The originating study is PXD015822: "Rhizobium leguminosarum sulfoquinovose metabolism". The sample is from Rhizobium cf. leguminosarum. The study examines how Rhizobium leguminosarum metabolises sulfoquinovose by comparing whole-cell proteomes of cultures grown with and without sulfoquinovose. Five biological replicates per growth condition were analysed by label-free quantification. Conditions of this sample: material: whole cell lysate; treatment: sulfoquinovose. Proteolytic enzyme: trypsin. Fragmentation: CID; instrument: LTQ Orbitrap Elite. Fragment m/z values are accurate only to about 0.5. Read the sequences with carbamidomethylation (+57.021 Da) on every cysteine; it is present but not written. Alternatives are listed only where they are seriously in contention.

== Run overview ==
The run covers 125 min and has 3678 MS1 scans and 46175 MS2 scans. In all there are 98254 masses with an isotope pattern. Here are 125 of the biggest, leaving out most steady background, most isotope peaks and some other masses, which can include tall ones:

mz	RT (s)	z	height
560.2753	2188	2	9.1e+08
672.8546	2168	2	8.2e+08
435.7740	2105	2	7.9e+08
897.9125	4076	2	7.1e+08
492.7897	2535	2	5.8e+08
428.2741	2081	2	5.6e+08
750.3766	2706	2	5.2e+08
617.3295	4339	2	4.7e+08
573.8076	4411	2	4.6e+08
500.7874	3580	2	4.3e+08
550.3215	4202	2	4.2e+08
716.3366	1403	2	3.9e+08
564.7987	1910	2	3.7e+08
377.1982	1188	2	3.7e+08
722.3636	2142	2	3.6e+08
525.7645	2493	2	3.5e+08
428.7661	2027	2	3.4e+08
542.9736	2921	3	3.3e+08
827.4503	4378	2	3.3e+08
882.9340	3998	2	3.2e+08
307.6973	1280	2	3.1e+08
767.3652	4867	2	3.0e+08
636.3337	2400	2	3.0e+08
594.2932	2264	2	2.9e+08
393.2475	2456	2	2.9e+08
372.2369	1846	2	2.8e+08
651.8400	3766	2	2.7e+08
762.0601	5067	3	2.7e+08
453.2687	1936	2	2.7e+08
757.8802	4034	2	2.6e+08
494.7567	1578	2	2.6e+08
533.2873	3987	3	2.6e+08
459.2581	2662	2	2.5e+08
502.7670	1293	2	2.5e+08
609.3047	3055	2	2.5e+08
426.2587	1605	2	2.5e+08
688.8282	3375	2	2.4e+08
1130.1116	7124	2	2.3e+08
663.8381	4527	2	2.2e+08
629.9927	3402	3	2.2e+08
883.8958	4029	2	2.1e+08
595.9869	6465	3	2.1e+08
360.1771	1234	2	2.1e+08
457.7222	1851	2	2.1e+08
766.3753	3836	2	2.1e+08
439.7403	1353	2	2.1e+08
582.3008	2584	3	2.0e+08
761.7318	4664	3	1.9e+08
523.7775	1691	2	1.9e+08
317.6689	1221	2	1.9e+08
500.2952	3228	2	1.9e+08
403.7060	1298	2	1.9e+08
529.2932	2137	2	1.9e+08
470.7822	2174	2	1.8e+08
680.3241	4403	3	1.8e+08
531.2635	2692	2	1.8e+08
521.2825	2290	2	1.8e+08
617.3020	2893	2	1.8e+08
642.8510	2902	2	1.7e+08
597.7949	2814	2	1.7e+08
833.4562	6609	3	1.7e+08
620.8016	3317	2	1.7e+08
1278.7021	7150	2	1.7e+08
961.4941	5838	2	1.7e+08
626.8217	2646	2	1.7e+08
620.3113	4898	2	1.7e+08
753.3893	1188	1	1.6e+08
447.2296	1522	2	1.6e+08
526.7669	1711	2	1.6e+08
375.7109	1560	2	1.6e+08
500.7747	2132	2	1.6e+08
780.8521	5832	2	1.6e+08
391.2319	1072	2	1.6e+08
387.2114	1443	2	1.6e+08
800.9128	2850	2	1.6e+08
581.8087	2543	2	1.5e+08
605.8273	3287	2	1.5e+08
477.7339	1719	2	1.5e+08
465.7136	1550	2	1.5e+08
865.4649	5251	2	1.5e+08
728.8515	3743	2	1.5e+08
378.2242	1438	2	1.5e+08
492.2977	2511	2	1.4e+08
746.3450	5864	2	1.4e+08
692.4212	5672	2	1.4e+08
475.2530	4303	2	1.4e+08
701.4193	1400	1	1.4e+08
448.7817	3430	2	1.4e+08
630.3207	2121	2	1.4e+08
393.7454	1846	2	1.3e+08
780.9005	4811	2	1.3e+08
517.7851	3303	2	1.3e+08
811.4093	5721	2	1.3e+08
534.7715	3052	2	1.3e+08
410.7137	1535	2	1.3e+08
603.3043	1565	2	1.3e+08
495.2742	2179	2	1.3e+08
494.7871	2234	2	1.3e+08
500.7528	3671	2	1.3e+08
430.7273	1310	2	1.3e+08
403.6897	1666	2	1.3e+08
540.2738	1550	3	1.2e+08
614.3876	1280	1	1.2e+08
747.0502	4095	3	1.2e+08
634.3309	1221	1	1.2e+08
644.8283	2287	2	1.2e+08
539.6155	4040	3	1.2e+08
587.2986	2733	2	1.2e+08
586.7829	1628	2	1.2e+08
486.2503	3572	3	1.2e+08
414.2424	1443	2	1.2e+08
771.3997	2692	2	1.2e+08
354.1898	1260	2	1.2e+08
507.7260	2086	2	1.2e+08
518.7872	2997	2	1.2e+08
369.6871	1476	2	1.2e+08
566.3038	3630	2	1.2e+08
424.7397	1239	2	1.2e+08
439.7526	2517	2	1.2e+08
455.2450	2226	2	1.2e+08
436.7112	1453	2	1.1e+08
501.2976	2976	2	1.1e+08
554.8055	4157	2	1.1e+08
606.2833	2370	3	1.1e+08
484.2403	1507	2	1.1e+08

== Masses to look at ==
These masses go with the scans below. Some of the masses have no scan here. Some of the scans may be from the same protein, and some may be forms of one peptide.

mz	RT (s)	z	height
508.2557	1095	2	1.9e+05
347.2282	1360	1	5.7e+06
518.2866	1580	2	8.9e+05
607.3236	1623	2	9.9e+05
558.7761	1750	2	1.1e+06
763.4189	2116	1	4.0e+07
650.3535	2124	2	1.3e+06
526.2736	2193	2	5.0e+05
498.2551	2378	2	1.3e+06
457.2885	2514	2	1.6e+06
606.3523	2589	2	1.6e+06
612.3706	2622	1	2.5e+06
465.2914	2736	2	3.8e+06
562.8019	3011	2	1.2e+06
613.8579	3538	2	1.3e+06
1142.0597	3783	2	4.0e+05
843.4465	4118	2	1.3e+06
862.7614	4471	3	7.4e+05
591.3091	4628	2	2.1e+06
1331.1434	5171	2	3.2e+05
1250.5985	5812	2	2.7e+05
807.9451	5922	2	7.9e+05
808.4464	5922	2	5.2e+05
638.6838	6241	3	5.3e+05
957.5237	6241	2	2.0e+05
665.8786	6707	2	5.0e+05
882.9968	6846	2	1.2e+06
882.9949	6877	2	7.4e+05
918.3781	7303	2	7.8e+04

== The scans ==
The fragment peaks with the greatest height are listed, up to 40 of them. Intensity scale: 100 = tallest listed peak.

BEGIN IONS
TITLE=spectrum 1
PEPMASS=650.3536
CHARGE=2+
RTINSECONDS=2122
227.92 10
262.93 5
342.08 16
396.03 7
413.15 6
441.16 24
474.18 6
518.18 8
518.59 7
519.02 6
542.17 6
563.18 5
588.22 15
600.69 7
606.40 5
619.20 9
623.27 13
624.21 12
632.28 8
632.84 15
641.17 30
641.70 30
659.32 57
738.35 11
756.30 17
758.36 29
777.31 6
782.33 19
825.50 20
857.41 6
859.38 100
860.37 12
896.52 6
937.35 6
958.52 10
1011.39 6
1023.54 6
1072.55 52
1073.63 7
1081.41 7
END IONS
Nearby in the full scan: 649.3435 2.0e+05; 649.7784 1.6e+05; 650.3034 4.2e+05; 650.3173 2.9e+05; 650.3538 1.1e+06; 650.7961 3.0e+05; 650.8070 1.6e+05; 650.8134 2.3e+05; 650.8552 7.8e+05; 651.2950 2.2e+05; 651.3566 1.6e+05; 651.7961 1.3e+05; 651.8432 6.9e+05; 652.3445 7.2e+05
Explained peaks:
y4	474.18
y5 +N	588.22
y6 +A	659.32
y7 +V	758.36
y8 +T	859.38
y9 +V	958.52
y10 +N	1072.55
y11^2+ +Q	600.69
b2 +VQ	227.92
b3 +N	342.08
b4 +V	441.16
b5 +T	542.17
b6-H2O	623.27
a4	413.15
parent-H2O^2+	641.70
y8 iso1	860.37
y10 iso1	1073.63
Assignment: VQNVTVANDLAR
Match probability: 99%
From: AsmA domain-containing protein (CUJ84_Chr003120, A0A2K9Z5E8, Rhizobium leguminosarum)

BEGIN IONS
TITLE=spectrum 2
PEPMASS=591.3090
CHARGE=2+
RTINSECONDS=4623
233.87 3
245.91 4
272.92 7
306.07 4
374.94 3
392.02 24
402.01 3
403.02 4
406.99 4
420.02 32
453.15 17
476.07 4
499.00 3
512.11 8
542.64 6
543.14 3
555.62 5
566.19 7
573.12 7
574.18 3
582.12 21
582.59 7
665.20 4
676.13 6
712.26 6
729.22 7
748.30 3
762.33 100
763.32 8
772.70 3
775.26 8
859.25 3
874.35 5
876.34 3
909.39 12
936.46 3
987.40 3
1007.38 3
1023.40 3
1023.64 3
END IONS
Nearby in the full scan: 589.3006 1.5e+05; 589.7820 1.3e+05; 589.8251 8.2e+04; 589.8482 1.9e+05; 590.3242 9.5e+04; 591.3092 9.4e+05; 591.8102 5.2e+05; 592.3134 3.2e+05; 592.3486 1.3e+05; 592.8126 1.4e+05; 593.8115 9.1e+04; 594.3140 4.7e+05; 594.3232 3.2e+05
Explained peaks:
y2 +MR	306.07
y3 +F	453.15
y4 +I	566.19
y5 +V	665.20
y6 +P	762.33
y7 +F	909.39
y8 +N	1023.40
b3 +ASN	272.92
b4 +F	420.02
b7 +PVI	729.22
b8 +F	876.34
b9 +M	1007.38
b4-H2O	402.01
b4-NH3	403.02
b7-NH3	712.26
b8-NH3	859.25
a4	392.02
parent-H2O^2+	582.12
y6 iso1	763.32
Assignment: ASNFPVIFMR
Match probability: 99%
From: Isochorismatase family protein (GR204_05350, A0A6P0B0N4, Rhizobium leguminosarum)

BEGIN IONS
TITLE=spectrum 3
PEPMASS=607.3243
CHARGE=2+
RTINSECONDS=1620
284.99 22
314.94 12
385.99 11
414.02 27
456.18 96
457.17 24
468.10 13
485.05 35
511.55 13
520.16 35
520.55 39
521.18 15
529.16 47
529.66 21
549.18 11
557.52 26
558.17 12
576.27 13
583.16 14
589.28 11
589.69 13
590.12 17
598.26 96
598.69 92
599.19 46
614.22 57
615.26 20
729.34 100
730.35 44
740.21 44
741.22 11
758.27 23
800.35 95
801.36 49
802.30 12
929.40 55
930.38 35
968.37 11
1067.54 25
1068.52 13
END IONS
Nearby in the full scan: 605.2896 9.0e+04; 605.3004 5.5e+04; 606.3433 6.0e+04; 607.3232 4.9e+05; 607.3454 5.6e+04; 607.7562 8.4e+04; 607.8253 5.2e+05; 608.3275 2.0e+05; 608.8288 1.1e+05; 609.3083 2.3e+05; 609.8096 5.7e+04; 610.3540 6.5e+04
Explained peaks:
y4	456.18
y6 +GT	614.22
y7 +D	729.34
y8 +A	800.35
y9 +E	929.40
y10^2+ +Q	529.16
b3 +VGQ	284.99
b4 +E	414.02
b5 +A	485.05
b8 +DGT	758.27
b10 +PI	968.37
b11 +V	1067.54
b5-NH3	468.10
b6-NH3	583.16
b8-H2O	740.21
a4	385.99
y5 or y11^2+	557.52
parent-H2O^2+	598.26
y6 iso1	615.26
y7 iso1	730.35
y8 iso1	801.36
y9 iso1	930.38
b11 iso1	1068.52
Assignment: VGQEADGTPIVK
Match probability: 99%
From: AsmA domain-containing protein (CUJ84_Chr003120, A0A2K9Z5E8, Rhizobium leguminosarum)

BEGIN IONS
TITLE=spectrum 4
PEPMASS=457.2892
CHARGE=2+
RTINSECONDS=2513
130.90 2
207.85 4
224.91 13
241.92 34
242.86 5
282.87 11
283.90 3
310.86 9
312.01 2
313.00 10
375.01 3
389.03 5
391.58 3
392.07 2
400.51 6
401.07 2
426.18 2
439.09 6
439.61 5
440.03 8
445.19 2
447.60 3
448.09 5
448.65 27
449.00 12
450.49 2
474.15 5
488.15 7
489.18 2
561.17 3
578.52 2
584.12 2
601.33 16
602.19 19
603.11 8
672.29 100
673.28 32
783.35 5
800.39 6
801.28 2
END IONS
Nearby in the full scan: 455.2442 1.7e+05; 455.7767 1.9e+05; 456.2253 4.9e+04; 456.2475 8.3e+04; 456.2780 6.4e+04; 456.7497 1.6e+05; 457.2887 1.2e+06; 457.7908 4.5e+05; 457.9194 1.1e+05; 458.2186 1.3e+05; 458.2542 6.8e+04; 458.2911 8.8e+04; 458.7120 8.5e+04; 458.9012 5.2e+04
Explained peaks:
y3 +LEK	389.03
y4 +V	488.15
y5 +I	601.33
y6 +A	672.29
y7 +Q	800.39
b2 +LQ	241.92
b3 +A	313.00
b4 +I	426.18
y7-NH3	783.35
b2-NH3	224.91
parent-NH3^2+	449.00
y4 iso1	489.18
y6 iso1	673.28
y7 iso1	801.28
Assignment: LQAIVLEK
Match probability: 99%
From: AsmA domain-containing protein (CUJ84_Chr003120, A0A2K9Z5E8, Rhizobium leguminosarum)

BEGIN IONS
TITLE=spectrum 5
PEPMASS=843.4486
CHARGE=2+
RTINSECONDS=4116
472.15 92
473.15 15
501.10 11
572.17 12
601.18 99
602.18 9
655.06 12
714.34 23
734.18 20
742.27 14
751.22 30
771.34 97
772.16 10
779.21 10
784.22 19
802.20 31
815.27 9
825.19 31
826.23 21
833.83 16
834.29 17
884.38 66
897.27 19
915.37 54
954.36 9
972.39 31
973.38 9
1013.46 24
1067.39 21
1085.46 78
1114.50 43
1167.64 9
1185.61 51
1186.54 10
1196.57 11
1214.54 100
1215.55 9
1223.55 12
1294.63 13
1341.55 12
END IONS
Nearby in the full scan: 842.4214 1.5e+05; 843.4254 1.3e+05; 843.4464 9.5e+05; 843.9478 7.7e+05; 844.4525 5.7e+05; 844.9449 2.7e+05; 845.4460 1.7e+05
Explained peaks:
y4	472.15
y5 +E	601.18
y6 +I	714.34
y7 +G	771.34
y8 +I	884.38
y9 +E	1013.46
y10 +T	1114.50
y11 +A	1185.61
y13 +GV	1341.55
y14^2+ +C	751.22
b5	501.10
b6 +A	572.17
b8 +TE	802.20
b9 +I	915.37
b10 +G	972.39
b11 +I	1085.46
b12 +E	1214.54
y11-H2O	1167.64
y14-H2O^2+	742.27
b8-H2O	784.22
b9-H2O	897.27
b10-H2O	954.36
b11-H2O	1067.39
b12-H2O	1196.57
parent-H2O^2+	834.29
y5 iso1	602.18
y7 iso1	772.16
b10 iso1	973.38
y11 iso1	1186.54
b12 iso1	1215.55
Assignment: AICGVATEIGIEPTVR
Match probability: 99%
From: Isochorismatase family protein (GR204_05350, A0A6P0B0N4, Rhizobium leguminosarum)

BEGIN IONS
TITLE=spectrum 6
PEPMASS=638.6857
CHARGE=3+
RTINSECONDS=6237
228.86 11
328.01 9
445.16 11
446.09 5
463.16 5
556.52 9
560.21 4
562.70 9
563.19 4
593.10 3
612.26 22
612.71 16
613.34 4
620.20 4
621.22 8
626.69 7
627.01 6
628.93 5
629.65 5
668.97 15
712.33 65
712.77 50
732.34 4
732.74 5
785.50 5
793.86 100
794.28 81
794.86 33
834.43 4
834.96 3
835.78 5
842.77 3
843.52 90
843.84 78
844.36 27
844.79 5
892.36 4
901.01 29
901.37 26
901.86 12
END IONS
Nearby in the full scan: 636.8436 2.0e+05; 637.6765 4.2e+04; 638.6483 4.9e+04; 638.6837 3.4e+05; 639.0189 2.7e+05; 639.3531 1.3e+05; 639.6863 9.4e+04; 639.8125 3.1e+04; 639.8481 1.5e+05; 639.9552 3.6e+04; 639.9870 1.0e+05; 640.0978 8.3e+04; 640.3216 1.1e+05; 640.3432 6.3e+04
Explained peaks:
y11^2+	612.26
y12^2+ +L	668.97
y13^2+ +S	712.33
y14^2+ +Y	793.86
y15^2+ +V	843.52
y15^3+	562.70
y16^2+ +D	901.01
b3 +IDV	328.01
y4-NH3	445.16
Assignment: IDVYSLPVLSIHDLMAK
Match probability: 90%
From: Polar amino acid transport system substrate-binding protein (GGE66_005798, A0A7W9ZXU7, Rhizobium leguminosarum)

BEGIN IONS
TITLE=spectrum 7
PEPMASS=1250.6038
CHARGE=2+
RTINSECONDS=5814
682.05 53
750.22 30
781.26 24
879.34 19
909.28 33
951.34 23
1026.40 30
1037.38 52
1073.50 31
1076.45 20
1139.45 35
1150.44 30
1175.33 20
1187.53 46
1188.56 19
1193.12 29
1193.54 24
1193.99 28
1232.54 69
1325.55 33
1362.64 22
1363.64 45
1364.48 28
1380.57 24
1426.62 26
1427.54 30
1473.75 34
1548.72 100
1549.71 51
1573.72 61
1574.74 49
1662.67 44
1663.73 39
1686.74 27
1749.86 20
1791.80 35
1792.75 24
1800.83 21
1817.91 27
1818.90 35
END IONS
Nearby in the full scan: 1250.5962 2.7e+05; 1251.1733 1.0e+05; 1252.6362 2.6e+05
Explained peaks: none made
Assignment: unknown

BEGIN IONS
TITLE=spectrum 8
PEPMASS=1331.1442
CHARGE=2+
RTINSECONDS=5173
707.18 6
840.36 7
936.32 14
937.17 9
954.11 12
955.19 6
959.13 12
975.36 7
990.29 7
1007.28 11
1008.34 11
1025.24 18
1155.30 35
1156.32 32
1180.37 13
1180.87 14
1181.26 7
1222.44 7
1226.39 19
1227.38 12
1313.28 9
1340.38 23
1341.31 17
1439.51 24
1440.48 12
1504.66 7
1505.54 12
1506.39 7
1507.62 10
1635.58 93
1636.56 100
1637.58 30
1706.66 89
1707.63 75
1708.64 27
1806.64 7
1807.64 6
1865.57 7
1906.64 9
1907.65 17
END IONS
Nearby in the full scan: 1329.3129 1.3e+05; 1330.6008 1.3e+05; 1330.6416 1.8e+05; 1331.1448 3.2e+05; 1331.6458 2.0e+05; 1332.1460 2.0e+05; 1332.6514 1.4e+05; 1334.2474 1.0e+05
Explained peaks:
y8	959.13
y10 +PV	1155.30
y11 +A	1226.39
y12 +N	1340.38
y13 +V	1439.51
y15 +PV	1635.58
y16 +A	1706.66
y18 +TV	1906.64
y22^2+	1180.87
b10	1025.24
b15	1505.54
b9-H2O	936.32
b10-H2O	1007.28
b10-NH3	1008.34
b9 or y18^2+	954.11
y10 iso1	1156.32
y11 iso1	1227.38
y12 iso1	1341.31
y13 iso1	1440.48
b15 iso1	1506.39
y15 iso1	1636.56
y16 iso1	1707.63
Assignment: ANDPNLETVAPVVNAPVYCDGAAFR selected as M+1
Match probability: 80%
Alternatives: ANDPDLETVAPVVNAPVYCDGAAFR (confidence 5%)
From: Polar amino acid transport system substrate-binding protein (GGE66_005798, A0A7W9ZXU7, Rhizobium leguminosarum), if the peptide is right

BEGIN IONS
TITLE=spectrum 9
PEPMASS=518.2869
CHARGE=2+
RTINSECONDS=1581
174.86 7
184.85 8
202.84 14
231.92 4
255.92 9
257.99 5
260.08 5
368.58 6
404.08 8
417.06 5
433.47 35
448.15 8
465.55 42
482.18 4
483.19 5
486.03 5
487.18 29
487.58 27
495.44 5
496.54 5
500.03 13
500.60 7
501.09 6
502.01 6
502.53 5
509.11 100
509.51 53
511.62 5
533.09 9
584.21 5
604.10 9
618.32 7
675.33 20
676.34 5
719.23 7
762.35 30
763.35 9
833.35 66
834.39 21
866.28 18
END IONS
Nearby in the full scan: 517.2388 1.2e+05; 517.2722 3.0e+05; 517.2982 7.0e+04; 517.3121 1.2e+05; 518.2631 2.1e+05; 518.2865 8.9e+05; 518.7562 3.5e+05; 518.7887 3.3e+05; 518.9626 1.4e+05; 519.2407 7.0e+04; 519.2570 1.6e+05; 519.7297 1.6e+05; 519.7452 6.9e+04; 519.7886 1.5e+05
Explained peaks:
y4	448.15
y6 +GL	618.32
y7 +G	675.33
y8 +S	762.35
y9 +A	833.35
y9^2+	417.06
b2 +TT	202.84
b3-H2O	255.92
parent-H2O^2+	509.11
y7 iso1	676.34
y8 iso1	763.35
y9 iso1	834.39
Assignment: TTASGGLTLSK
Match probability: 99%
From: AsmA domain-containing protein (CUJ84_Chr003120, A0A2K9Z5E8, Rhizobium leguminosarum)

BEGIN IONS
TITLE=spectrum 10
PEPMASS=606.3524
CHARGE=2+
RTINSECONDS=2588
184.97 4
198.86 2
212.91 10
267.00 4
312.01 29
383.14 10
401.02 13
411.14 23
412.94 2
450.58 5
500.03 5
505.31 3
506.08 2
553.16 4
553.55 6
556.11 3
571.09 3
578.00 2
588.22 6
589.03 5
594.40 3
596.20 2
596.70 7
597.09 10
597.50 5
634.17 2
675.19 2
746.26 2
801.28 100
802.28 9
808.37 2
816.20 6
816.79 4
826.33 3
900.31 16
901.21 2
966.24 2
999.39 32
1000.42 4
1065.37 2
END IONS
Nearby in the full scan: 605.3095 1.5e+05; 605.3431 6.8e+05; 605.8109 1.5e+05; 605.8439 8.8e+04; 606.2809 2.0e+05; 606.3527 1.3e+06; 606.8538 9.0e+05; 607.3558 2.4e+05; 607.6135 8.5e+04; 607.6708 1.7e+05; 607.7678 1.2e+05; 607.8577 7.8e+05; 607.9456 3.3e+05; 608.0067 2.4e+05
Explained peaks:
y8	801.28
y8^2+	401.02
y9 +V	900.31
y9^2+	450.58
y10 +V	999.39
y10^2+	500.03
b2 +VI	212.91
b3 +V	312.01
b4 +V	411.14
b8	808.37
b11 +SGI	1065.37
y6-H2O	571.09
a2	184.97
a4	383.14
parent-H2O^2+	597.09
y8 iso1	802.28
y9 iso1	901.21
y10 iso1	1000.42
Assignment: VIVVPDGQSGIK
Match probability: 95%
From: Polar amino acid transport system substrate-binding protein (GGE66_005798, A0A7W9ZXU7, Rhizobium leguminosarum)

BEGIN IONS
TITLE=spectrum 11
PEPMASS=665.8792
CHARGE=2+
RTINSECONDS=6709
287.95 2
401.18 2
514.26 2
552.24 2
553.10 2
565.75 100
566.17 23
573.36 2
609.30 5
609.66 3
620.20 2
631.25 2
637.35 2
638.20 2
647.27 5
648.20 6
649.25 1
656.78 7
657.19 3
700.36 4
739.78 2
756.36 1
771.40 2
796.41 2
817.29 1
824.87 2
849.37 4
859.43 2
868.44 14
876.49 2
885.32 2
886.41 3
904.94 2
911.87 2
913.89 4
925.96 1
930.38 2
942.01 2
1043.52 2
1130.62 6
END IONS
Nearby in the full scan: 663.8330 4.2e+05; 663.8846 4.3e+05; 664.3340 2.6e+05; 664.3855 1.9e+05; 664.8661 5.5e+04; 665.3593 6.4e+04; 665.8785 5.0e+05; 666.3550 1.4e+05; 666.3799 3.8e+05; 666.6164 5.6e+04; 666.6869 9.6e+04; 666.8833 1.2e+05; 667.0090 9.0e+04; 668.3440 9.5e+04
Explained peaks:
y3 +LIR	401.18
y4 +L	514.26
y5 +W	700.36
y7 +DA	886.41
y9 +PF	1130.62
y9^2+	565.75
y10^2+ +S	609.30
b6	631.25
b7 +W	817.29
b8 +L	930.38
y7-H2O	868.44
parent-H2O^2+	656.78
Assignment: LSPFDAWLLIR
Match probability: 99%
From: Aminotransferase class I/II-fold pyridoxal phosphate-dependent enzyme (A4A59_33830, A0A154I9Y3, Rhizobium leguminosarum)

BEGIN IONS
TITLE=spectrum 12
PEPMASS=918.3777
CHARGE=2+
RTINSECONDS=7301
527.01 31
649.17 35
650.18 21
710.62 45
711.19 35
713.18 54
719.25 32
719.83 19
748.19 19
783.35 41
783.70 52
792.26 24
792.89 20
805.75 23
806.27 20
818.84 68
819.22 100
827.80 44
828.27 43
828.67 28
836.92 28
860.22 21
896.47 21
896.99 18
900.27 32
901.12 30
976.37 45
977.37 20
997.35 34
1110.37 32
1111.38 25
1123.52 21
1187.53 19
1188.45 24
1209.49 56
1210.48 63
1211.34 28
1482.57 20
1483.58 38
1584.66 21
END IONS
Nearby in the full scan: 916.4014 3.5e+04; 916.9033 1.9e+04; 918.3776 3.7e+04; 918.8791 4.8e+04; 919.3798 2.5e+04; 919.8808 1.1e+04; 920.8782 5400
Explained peaks: none made
Assignment: not identified

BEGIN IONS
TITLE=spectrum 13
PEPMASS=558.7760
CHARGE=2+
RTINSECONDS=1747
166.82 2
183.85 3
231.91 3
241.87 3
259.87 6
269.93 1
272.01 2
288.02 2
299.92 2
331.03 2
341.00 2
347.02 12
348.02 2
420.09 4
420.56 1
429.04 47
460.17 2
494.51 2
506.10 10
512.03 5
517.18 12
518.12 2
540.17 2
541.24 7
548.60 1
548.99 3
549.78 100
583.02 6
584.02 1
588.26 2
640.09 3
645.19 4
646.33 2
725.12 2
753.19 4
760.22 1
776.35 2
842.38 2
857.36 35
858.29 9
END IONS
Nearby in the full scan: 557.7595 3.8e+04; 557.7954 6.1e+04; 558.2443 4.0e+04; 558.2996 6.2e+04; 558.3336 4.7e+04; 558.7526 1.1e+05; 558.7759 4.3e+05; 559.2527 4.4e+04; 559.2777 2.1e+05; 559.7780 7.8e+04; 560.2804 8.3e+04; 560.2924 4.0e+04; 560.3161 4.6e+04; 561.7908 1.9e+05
Explained peaks:
y3 +TAR	347.02
y4 +I	460.17
y5 +G	517.18
y7 +GA	645.19
y9 +PD	857.36
y9^2+	429.04
y10^2+ +M	494.51
b2 +QM	259.87
y9-H2O^2+	420.09
b2-H2O	241.87
b5-NH3	512.03
b6-NH3	583.02
b7-NH3	640.09
b8-NH3	753.19
a2	231.91
parent-H2O^2+	549.78
y5 iso1	518.12
b6-NH3 iso1	584.02
y7 iso1	646.33
y9 iso1	858.29
Assignment: QMPDGAGITAR
Match probability: 99%
From: Isochorismatase family protein (GR204_05350, A0A6P0B0N4, Rhizobium leguminosarum)

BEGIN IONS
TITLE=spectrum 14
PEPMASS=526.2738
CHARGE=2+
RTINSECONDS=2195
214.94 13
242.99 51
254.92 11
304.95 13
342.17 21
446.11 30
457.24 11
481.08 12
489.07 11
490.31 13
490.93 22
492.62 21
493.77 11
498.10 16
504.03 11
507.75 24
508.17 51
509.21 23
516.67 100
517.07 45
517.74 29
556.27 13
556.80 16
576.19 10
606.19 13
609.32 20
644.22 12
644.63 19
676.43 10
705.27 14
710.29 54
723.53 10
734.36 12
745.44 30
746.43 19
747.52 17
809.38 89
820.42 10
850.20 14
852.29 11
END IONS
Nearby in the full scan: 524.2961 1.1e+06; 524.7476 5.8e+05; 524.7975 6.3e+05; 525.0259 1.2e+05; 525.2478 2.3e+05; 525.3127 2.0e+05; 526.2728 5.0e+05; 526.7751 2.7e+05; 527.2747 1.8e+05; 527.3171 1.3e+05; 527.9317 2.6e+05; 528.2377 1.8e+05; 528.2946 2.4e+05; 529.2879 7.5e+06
Explained peaks:
y4	446.11
y5 +Y	609.32
y6 +T	710.29
y7 +V	809.38
b2 +IE	242.99
b3 +V	342.17
b5 +TY	606.19
b6 +V	705.27
b7 +D	820.42
parent-H2O^2+	517.07
Assignment: IEVTYVDGR
Match probability: 99%
From: Aminotransferase class I/II-fold pyridoxal phosphate-dependent enzyme (A4A59_33830, A0A154I9Y3, Rhizobium leguminosarum)

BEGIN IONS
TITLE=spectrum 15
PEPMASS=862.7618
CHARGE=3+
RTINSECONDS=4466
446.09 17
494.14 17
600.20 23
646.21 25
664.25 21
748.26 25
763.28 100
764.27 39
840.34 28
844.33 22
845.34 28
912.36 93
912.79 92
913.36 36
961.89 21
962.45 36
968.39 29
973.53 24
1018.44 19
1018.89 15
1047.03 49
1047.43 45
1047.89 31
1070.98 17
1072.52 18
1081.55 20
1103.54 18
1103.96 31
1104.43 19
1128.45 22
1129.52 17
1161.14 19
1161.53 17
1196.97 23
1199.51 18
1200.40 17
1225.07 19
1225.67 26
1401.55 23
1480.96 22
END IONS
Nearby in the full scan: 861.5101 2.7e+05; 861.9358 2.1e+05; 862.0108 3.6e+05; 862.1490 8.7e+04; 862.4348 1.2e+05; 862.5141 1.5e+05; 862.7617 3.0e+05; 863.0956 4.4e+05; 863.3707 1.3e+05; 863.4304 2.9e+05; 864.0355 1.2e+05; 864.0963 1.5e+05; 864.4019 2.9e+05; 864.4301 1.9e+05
Explained peaks:
y4	446.09
y6 +AE	646.21
y8 +GH	840.34
y10 +GA	968.39
y11 +C	1128.45
y12 +A	1199.51
y12^2+	600.20
y14 +SD	1401.55
y18^2+	912.36
y19^2+ +V	962.45
y20^2+ +L	1018.44
y21^2+ +G	1047.03
y22^2+ +L	1103.96
y23^2+ +D	1161.14
y24^2+ +A	1196.97
y25^2+ +G	1225.07
b5	494.14
b7 +GL	664.25
b8 +V	763.28
b10 +PL	973.53
b11 +V	1072.52
b22^2+	1070.98
b8 iso1	764.27
y11 iso1	1129.52
y12 iso1	1200.40
Assignment: HGADLGLVPLVISDACGAGHAEAAER
Match probability: 99%
From: Isochorismatase family protein (GR204_05350, A0A6P0B0N4, Rhizobium leguminosarum)

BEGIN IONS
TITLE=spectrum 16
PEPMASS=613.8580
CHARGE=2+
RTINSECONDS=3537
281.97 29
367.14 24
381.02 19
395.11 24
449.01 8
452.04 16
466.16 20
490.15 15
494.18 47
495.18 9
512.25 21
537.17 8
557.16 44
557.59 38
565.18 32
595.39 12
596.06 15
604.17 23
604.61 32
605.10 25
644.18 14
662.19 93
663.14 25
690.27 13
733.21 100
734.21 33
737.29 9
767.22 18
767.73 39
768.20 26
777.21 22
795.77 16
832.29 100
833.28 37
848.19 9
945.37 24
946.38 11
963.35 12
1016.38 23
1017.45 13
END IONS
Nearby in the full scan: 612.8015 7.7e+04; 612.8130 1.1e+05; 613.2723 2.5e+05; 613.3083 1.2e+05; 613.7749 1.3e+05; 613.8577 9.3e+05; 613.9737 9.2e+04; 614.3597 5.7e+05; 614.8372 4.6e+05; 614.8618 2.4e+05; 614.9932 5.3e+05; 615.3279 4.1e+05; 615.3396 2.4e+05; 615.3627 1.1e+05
Explained peaks:
y4	490.15
y6 +GD	662.19
y7 +A	733.21
y8 +V	832.29
y9 +I	945.37
y10 +A	1016.38
y11^2+ +P	557.16
b3 +LPA	281.97
b4 +I	395.11
b5 +V	494.18
b6 +A	565.18
b8 +GD	737.29
y6-H2O	644.18
a5	466.16
a4 or y7^2+	367.14
parent-H2O^2+	604.61
b5 iso1	495.18
y6 iso1	663.14
y7 iso1	734.21
y8 iso1	833.28
y9 iso1	946.38
y10 iso1	1017.45
Assignment: LPAIVAGDTTLR
Match probability: 99%
From: AsmA domain-containing protein (CUJ84_Chr003120, A0A2K9Z5E8, Rhizobium leguminosarum)

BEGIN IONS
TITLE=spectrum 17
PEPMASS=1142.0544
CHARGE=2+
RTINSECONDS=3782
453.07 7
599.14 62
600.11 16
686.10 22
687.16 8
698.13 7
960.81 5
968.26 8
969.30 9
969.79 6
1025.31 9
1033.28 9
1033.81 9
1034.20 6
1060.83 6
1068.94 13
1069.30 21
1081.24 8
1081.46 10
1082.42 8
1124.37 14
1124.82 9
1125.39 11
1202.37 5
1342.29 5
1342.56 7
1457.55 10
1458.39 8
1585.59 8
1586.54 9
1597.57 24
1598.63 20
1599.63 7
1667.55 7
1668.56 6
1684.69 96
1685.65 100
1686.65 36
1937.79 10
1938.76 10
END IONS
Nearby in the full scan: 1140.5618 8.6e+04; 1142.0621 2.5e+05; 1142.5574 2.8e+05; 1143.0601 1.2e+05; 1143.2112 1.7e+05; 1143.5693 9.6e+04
Explained peaks:
y6	599.14
y7 +V	698.13
y11	1202.37
y15	1597.57
b6	686.10
b9 +PGQ	968.26
b10 +L	1081.46
b12 +NF	1342.56
b13 +D	1457.55
b14 +Q	1585.59
b15 +V	1684.69
b18 +PGV	1937.79
b18^2+	969.30
b19^2+ +Q	1033.28
b20^2+ +A	1068.94
b4-H2O	453.07
b15-NH3	1667.55
y6 iso1	600.11
b6 iso1	687.16
b10 iso1	1082.42
b13 iso1	1458.39
b14 iso1	1586.54
y15 iso1	1598.63
b15-NH3 iso1	1668.56
b15 iso1	1685.65
b18 iso1	1938.76
Assignment: RGEQSQPGQLNFDQVPGVQAQ
Match probability: 99%
From: a variant or close relative of AsmA domain-containing protein (CUJ84_Chr003120, A0A2K9Z5E8, Rhizobium leguminosarum)

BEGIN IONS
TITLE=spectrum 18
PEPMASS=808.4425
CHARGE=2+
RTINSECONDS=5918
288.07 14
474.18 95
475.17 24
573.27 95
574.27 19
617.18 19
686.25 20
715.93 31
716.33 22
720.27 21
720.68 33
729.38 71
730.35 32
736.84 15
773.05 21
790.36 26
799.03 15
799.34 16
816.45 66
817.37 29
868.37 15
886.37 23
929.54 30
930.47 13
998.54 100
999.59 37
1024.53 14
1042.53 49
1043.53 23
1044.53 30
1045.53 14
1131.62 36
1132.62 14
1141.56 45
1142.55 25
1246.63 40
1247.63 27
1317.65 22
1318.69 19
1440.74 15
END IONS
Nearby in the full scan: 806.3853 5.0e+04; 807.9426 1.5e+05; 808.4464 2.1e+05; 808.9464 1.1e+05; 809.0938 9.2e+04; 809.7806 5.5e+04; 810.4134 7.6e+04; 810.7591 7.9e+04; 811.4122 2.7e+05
Explained peaks:
y2 +LR	288.07
y3 +W	474.18
y4 +V	573.27
y6 +GV	729.38
y7 +S	816.45
y8 +L	929.54
y9 +D	1044.53
y10 +S	1131.62
y11 +D	1246.63
y12 +A	1317.65
y13^2+ +L	715.93
b7	686.25
b8 +L	799.34
b9 +S	886.37
b11 +GV	1042.53
b12 +V	1141.56
b14 +WL	1440.74
b9-H2O	868.37
b11-H2O	1024.53
parent-H2O^2+	799.03
y3 iso1	475.17
y4 iso1	574.27
y6 iso1	730.35
y7 iso1	817.37
y8 iso1	930.47
b11 iso1	1043.53
y9 iso1	1045.53
y10 iso1	1132.62
b12 iso1	1142.55
y11 iso1	1247.63
y12 iso1	1318.69
Assignment: LALADSDLSGVVWLR selected as M+1
Match probability: 45%
Alternatives: IALADSDLSGVVWLR selected as M+1 (confidence 45%)
From: AsmA domain-containing protein (CUJ84_Chr003120, A0A2K9Z5E8, Rhizobium leguminosarum)

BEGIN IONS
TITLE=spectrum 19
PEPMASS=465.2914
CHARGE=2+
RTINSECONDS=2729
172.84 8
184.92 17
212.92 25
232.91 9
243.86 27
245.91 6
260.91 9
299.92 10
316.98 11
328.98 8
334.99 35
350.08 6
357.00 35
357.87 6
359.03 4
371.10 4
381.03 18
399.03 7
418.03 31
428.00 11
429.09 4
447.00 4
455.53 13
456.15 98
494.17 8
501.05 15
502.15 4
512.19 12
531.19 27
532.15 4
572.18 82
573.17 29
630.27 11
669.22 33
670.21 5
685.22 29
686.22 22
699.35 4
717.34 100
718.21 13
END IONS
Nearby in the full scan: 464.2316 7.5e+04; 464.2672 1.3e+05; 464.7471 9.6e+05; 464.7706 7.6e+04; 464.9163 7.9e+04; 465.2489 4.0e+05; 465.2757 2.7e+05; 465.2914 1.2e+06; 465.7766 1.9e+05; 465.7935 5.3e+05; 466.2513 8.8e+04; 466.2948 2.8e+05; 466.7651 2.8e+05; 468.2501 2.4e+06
Explained peaks:
y2 +AR	245.91
y3 +A	316.98
y4 +T	418.03
y5 +L	531.19
y6 +V	630.27
y7 +S	717.34
b2 +VL	212.92
b4 +SV	399.03
b5 +L	512.19
y7-H2O	699.35
y7-H2O^2+	350.08
b4-H2O	381.03
b5-H2O	494.17
a2	184.92
a4	371.10
b3 or y3-NH3	299.92
parent-H2O^2+	456.15
y5 iso1	532.15
y7 iso1	718.21
Assignment: VLSVLTAAR
Match probability: 99%
From: Isochorismatase family protein (GR204_05350, A0A6P0B0N4, Rhizobium leguminosarum)

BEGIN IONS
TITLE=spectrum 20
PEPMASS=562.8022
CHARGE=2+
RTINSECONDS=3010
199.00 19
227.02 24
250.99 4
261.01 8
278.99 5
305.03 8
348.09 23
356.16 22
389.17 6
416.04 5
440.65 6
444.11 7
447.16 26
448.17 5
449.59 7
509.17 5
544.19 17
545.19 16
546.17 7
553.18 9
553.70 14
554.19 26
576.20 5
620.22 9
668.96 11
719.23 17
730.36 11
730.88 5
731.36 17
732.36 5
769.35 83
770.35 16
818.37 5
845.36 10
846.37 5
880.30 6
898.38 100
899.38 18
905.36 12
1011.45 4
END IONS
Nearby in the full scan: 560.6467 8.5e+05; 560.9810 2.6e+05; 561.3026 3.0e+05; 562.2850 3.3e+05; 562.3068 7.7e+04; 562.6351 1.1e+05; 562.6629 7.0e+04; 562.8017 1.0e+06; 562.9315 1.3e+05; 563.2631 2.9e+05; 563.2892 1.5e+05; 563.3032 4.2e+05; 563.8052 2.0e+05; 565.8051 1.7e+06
Explained peaks:
y3 +SAK	305.03
y5 +GF	509.17
y7 +PY	769.35
y8 +E	898.38
y8^2+	449.59
y9 +I	1011.45
b2 +II	227.02
b3 +E	356.16
y8-H2O	880.30
y8-H2O^2+	440.65
a2	199.00
parent-H2O^2+	553.70
y7 iso1	770.35
y8 iso1	899.38
Assignment: IIEPYGFSAK
Match probability: 99%
From: Polar amino acid transport system substrate-binding protein (GGE66_005798, A0A7W9ZXU7, Rhizobium leguminosarum)

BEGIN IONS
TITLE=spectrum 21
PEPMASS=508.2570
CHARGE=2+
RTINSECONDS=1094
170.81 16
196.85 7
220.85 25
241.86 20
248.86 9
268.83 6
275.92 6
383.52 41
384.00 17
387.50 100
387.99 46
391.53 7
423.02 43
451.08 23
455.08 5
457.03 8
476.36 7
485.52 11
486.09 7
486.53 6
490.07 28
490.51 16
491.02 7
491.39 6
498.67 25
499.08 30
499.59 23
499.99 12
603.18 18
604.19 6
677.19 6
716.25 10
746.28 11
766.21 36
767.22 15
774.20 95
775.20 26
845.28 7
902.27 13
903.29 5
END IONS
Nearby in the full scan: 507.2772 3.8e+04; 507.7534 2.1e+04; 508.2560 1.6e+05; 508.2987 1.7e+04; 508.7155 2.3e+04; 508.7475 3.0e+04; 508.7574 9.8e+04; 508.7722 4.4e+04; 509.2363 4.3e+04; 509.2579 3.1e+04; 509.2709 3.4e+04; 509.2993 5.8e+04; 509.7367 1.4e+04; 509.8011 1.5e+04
Explained peaks:
y2 +EK	275.92
y7	677.19
y8 +P	774.20
y8^2+	387.50
y9 +A	845.28
y9^2+	423.02
y10 +G	902.27
b2 +IG	170.81
b3 +A	241.86
y6-NH3	603.18
parent-H2O^2+	499.08
y6-NH3 iso1	604.19
y8 iso1	775.20
y10 iso1	903.29
Assignment: IGAPGGGTEEK
Match probability: 98%
From: Polar amino acid transport system substrate-binding protein (GGE66_005798, A0A7W9ZXU7, Rhizobium leguminosarum)

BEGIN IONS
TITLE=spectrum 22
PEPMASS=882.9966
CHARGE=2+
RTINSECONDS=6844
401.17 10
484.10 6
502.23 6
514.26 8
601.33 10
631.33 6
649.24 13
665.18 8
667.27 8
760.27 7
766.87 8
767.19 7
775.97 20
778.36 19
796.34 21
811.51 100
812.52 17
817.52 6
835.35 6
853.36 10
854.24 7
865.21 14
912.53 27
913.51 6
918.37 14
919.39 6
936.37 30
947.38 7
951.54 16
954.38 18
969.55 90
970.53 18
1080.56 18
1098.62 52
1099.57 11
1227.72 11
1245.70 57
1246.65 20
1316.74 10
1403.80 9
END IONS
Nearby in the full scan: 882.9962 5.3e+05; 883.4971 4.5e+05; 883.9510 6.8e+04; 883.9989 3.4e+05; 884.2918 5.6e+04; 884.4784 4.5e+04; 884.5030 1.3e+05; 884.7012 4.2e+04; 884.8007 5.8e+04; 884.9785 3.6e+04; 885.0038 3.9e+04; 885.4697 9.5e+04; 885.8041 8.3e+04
Explained peaks:
y3 +ILR	401.17
y4 +I	514.26
y5 +S	601.33
y7 +PL	811.51
y8 +T	912.53
y9 +G	969.55
y10 +E	1098.62
y11 +F	1245.70
y12 +A	1316.74
y13 +S	1403.80
y14^2+ +F	775.97
b6	667.27
b7 +E	796.34
b8 +G	853.36
b9 +T	954.38
y9-H2O	951.54
y10-H2O	1080.56
y11-H2O	1227.72
y14-H2O^2+	766.87
y15-H2O^2+	817.52
b5-H2O	502.23
b6-H2O	649.24
b7-H2O	778.36
b8-H2O	835.35
b9-H2O	936.37
y7 iso1	812.52
y8 iso1	913.51
y9 iso1	970.53
y10 iso1	1099.57
y11 iso1	1246.65
Assignment: ITFSAFEGTPLSIILR
Match probability: 99%
From: Isochorismatase family protein (GR204_05350, A0A6P0B0N4, Rhizobium leguminosarum)

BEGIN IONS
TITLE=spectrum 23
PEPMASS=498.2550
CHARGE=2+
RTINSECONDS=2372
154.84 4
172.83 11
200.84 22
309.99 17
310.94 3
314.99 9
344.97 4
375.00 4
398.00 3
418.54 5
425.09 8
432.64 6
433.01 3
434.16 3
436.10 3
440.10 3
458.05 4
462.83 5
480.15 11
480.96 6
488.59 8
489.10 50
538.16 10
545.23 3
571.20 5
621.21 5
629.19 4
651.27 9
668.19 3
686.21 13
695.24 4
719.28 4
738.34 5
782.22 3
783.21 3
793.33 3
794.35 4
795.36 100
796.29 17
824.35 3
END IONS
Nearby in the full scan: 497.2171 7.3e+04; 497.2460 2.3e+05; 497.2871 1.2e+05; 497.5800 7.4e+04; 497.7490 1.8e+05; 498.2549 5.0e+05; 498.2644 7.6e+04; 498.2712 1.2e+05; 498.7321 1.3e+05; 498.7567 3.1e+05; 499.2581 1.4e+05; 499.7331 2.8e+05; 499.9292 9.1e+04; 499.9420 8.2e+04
Explained peaks:
y2 +YK	309.99
y3 +D	425.09
y4 +L	538.16
y5 +L	651.27
y6 +S	738.34
y7 +G	795.36
b2 +AE	200.84
b4 +GS	344.97
b5 +L	458.05
b6 +L	571.20
b7 +D	686.21
b5-H2O	440.10
b7-H2O	668.19
parent-H2O^2+	489.10
y7 iso1	796.29
Assignment: AEGSLLDYK
Match probability: 99%
From: AsmA domain-containing protein (CUJ84_Chr003120, A0A2K9Z5E8, Rhizobium leguminosarum)

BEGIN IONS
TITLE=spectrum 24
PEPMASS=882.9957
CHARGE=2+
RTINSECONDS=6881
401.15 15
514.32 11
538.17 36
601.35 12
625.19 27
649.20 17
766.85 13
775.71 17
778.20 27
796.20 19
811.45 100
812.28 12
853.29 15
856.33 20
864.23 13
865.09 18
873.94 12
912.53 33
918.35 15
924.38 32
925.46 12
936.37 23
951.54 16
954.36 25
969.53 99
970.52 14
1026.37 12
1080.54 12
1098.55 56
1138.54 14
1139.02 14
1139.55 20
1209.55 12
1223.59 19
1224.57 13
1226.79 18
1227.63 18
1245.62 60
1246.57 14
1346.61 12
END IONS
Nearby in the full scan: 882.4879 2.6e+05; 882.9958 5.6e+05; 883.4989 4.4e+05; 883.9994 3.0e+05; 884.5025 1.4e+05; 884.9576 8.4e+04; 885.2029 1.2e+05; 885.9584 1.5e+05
Same precursor as scan 22. The peaks in common include scan 22's y3, y4, y5, y7, y8, y9, y10 and y11.
Explained peaks:
y3 +ILR	401.15
y4 +I	514.32
y5 +S	601.35
y7 +PL	811.45
y8 +T	912.53
y9 +G	969.53
y10 +E	1098.55
y11 +F	1245.62
b7	796.20
b8 +G	853.29
b9 +T	954.36
y9-H2O	951.54
y10-H2O	1080.54
y11-H2O	1227.63
y14-H2O^2+	766.85
b6-H2O	649.20
b7-H2O	778.20
b9-H2O	936.37
b13-H2O	1346.61
a12	1223.59
parent-H2O^2+	873.94
y7 iso1	812.28
y9 iso1	970.52
y11 iso1	1246.57
Assignment: ITFSAFEGTPLSIILR
Match probability: 99%
From: Isochorismatase family protein (GR204_05350, A0A6P0B0N4, Rhizobium leguminosarum)

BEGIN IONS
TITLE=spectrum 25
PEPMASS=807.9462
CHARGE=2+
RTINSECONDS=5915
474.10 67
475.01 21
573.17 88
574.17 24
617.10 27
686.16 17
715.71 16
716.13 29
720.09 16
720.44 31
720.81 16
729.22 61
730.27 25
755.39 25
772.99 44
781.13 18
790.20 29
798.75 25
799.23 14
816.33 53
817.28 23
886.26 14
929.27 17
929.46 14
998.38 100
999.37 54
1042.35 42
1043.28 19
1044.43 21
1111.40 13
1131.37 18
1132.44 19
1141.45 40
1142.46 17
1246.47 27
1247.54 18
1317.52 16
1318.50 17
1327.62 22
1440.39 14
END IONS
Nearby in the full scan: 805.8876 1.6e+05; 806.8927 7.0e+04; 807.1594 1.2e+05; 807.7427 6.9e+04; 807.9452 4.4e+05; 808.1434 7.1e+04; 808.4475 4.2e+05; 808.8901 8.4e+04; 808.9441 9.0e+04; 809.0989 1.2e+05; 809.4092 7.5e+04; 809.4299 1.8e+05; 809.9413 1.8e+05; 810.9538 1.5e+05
Explained peaks:
y3 +WLR	474.10
y4 +V	573.17
y6 +GV	729.22
y7 +S	816.33
y8 +L	929.27
y9 +D	1044.43
y10 +S	1131.37
y11 +D	1246.47
y12 +A	1317.52
y13^2+ +L	715.71
b7	686.16
b8 +L	799.23
b9 +S	886.26
b11 +GV	1042.35
b12 +V	1141.45
b13 +W	1327.62
parent-H2O^2+	798.75
y3 iso1	475.01
y4 iso1	574.17
y6 iso1	730.27
y7 iso1	817.28
b11 iso1	1043.28
b12 iso1	1142.46
y11 iso1	1247.54
Assignment: LALADSDLSGVVWLR
Match probability: 50%
Alternatives: IALADSDLSGVVWLR (confidence 50%)
From: AsmA domain-containing protein (CUJ84_Chr003120, A0A2K9Z5E8, Rhizobium leguminosarum)

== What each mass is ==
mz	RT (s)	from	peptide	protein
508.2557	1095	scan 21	IGAPGGGTEEK	Polar amino acid transport system substrate-binding protein (A0A7W9ZXU7)
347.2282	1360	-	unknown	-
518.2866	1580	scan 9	TTASGGLTLSK	AsmA domain-containing protein (A0A2K9Z5E8)
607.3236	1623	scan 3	VGQEADGTPIVK	AsmA domain-containing protein (A0A2K9Z5E8)
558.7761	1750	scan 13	QMPDGAGITAR	Isochorismatase family protein (A0A6P0B0N4)
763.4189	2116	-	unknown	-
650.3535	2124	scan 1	VQNVTVANDLAR	AsmA domain-containing protein (A0A2K9Z5E8)
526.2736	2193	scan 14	IEVTYVDGR	Aminotransferase class I/II-fold pyridoxal phosphate-dependent enzyme (A0A154I9Y3)
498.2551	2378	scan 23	AEGSLLDYK	AsmA domain-containing protein (A0A2K9Z5E8)
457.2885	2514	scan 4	LQAIVLEK	AsmA domain-containing protein (A0A2K9Z5E8)
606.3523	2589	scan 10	VIVVPDGQSGIK	Polar amino acid transport system substrate-binding protein (A0A7W9ZXU7)
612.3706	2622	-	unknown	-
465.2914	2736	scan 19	VLSVLTAAR	Isochorismatase family protein (A0A6P0B0N4)
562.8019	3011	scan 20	IIEPYGFSAK	Polar amino acid transport system substrate-binding protein (A0A7W9ZXU7)
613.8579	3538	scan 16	LPAIVAGDTTLR	AsmA domain-containing protein (A0A2K9Z5E8)
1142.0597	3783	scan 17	RGEQSQPGQLNFDQVPGVQAQ	a variant or close relative of AsmA domain-containing protein (A0A2K9Z5E8)
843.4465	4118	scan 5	AICGVATEIGIEPTVR	Isochorismatase family protein (A0A6P0B0N4)
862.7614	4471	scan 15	HGADLGLVPLVISDACGAGHAEAAER	Isochorismatase family protein (A0A6P0B0N4)
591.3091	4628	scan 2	ASNFPVIFMR	Isochorismatase family protein (A0A6P0B0N4)
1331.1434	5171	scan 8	ANDPNLETVAPVVNAPVYCDGAAFR selected as M+1 (uncertain)	Polar amino acid transport system substrate-binding protein (A0A7W9ZXU7), if the peptide is right
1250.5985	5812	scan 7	unknown	-
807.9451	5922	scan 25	LALADSDLSGVVWLR (I or L uncertain)	AsmA domain-containing protein (A0A2K9Z5E8)
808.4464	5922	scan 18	LALADSDLSGVVWLR selected as M+1 (I or L uncertain)	AsmA domain-containing protein (A0A2K9Z5E8)
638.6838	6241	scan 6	IDVYSLPVLSIHDLMAK	Polar amino acid transport system substrate-binding protein (A0A7W9ZXU7)
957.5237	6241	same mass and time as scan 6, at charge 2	IDVYSLPVLSIHDLMAK	Polar amino acid transport system substrate-binding protein (A0A7W9ZXU7)
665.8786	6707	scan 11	LSPFDAWLLIR	Aminotransferase class I/II-fold pyridoxal phosphate-dependent enzyme (A0A154I9Y3)
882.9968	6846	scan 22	ITFSAFEGTPLSIILR	Isochorismatase family protein (A0A6P0B0N4)
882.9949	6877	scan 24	ITFSAFEGTPLSIILR	Isochorismatase family protein (A0A6P0B0N4)
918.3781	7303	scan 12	unknown	-

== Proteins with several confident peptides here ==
- Scans 1, 3, 4, 9, 16, 17, 18, 23 and 25: 8 peptides of AsmA domain-containing protein (CUJ84_Chr003120, A0A2K9Z5E8, Rhizobium leguminosarum) or of its close relatives.
- Scans 2, 5, 13, 15, 19, 22 and 24: 6 peptides of Isochorismatase family protein (GR204_05350, A0A6P0B0N4, Rhizobium leguminosarum). These scans cover residues 34-63, 121-136 and 144-185 of its 211 residues.
- Scans 6, 10, 20 and 21: 4 peptides of Polar amino acid transport system substrate-binding protein (GGE66_005798, A0A7W9ZXU7, Rhizobium leguminosarum). These scans cover residues 151-161, 173-184, 191-207 and 258-267 of its 282 residues. Scan 8 may belong here too.
- Scans 11 and 14: 2 peptides of Aminotransferase class I/II-fold pyridoxal phosphate-dependent enzyme (A4A59_33830, A0A154I9Y3, Rhizobium leguminosarum). These scans cover residues 128-136 and 243-253 of its 390 residues.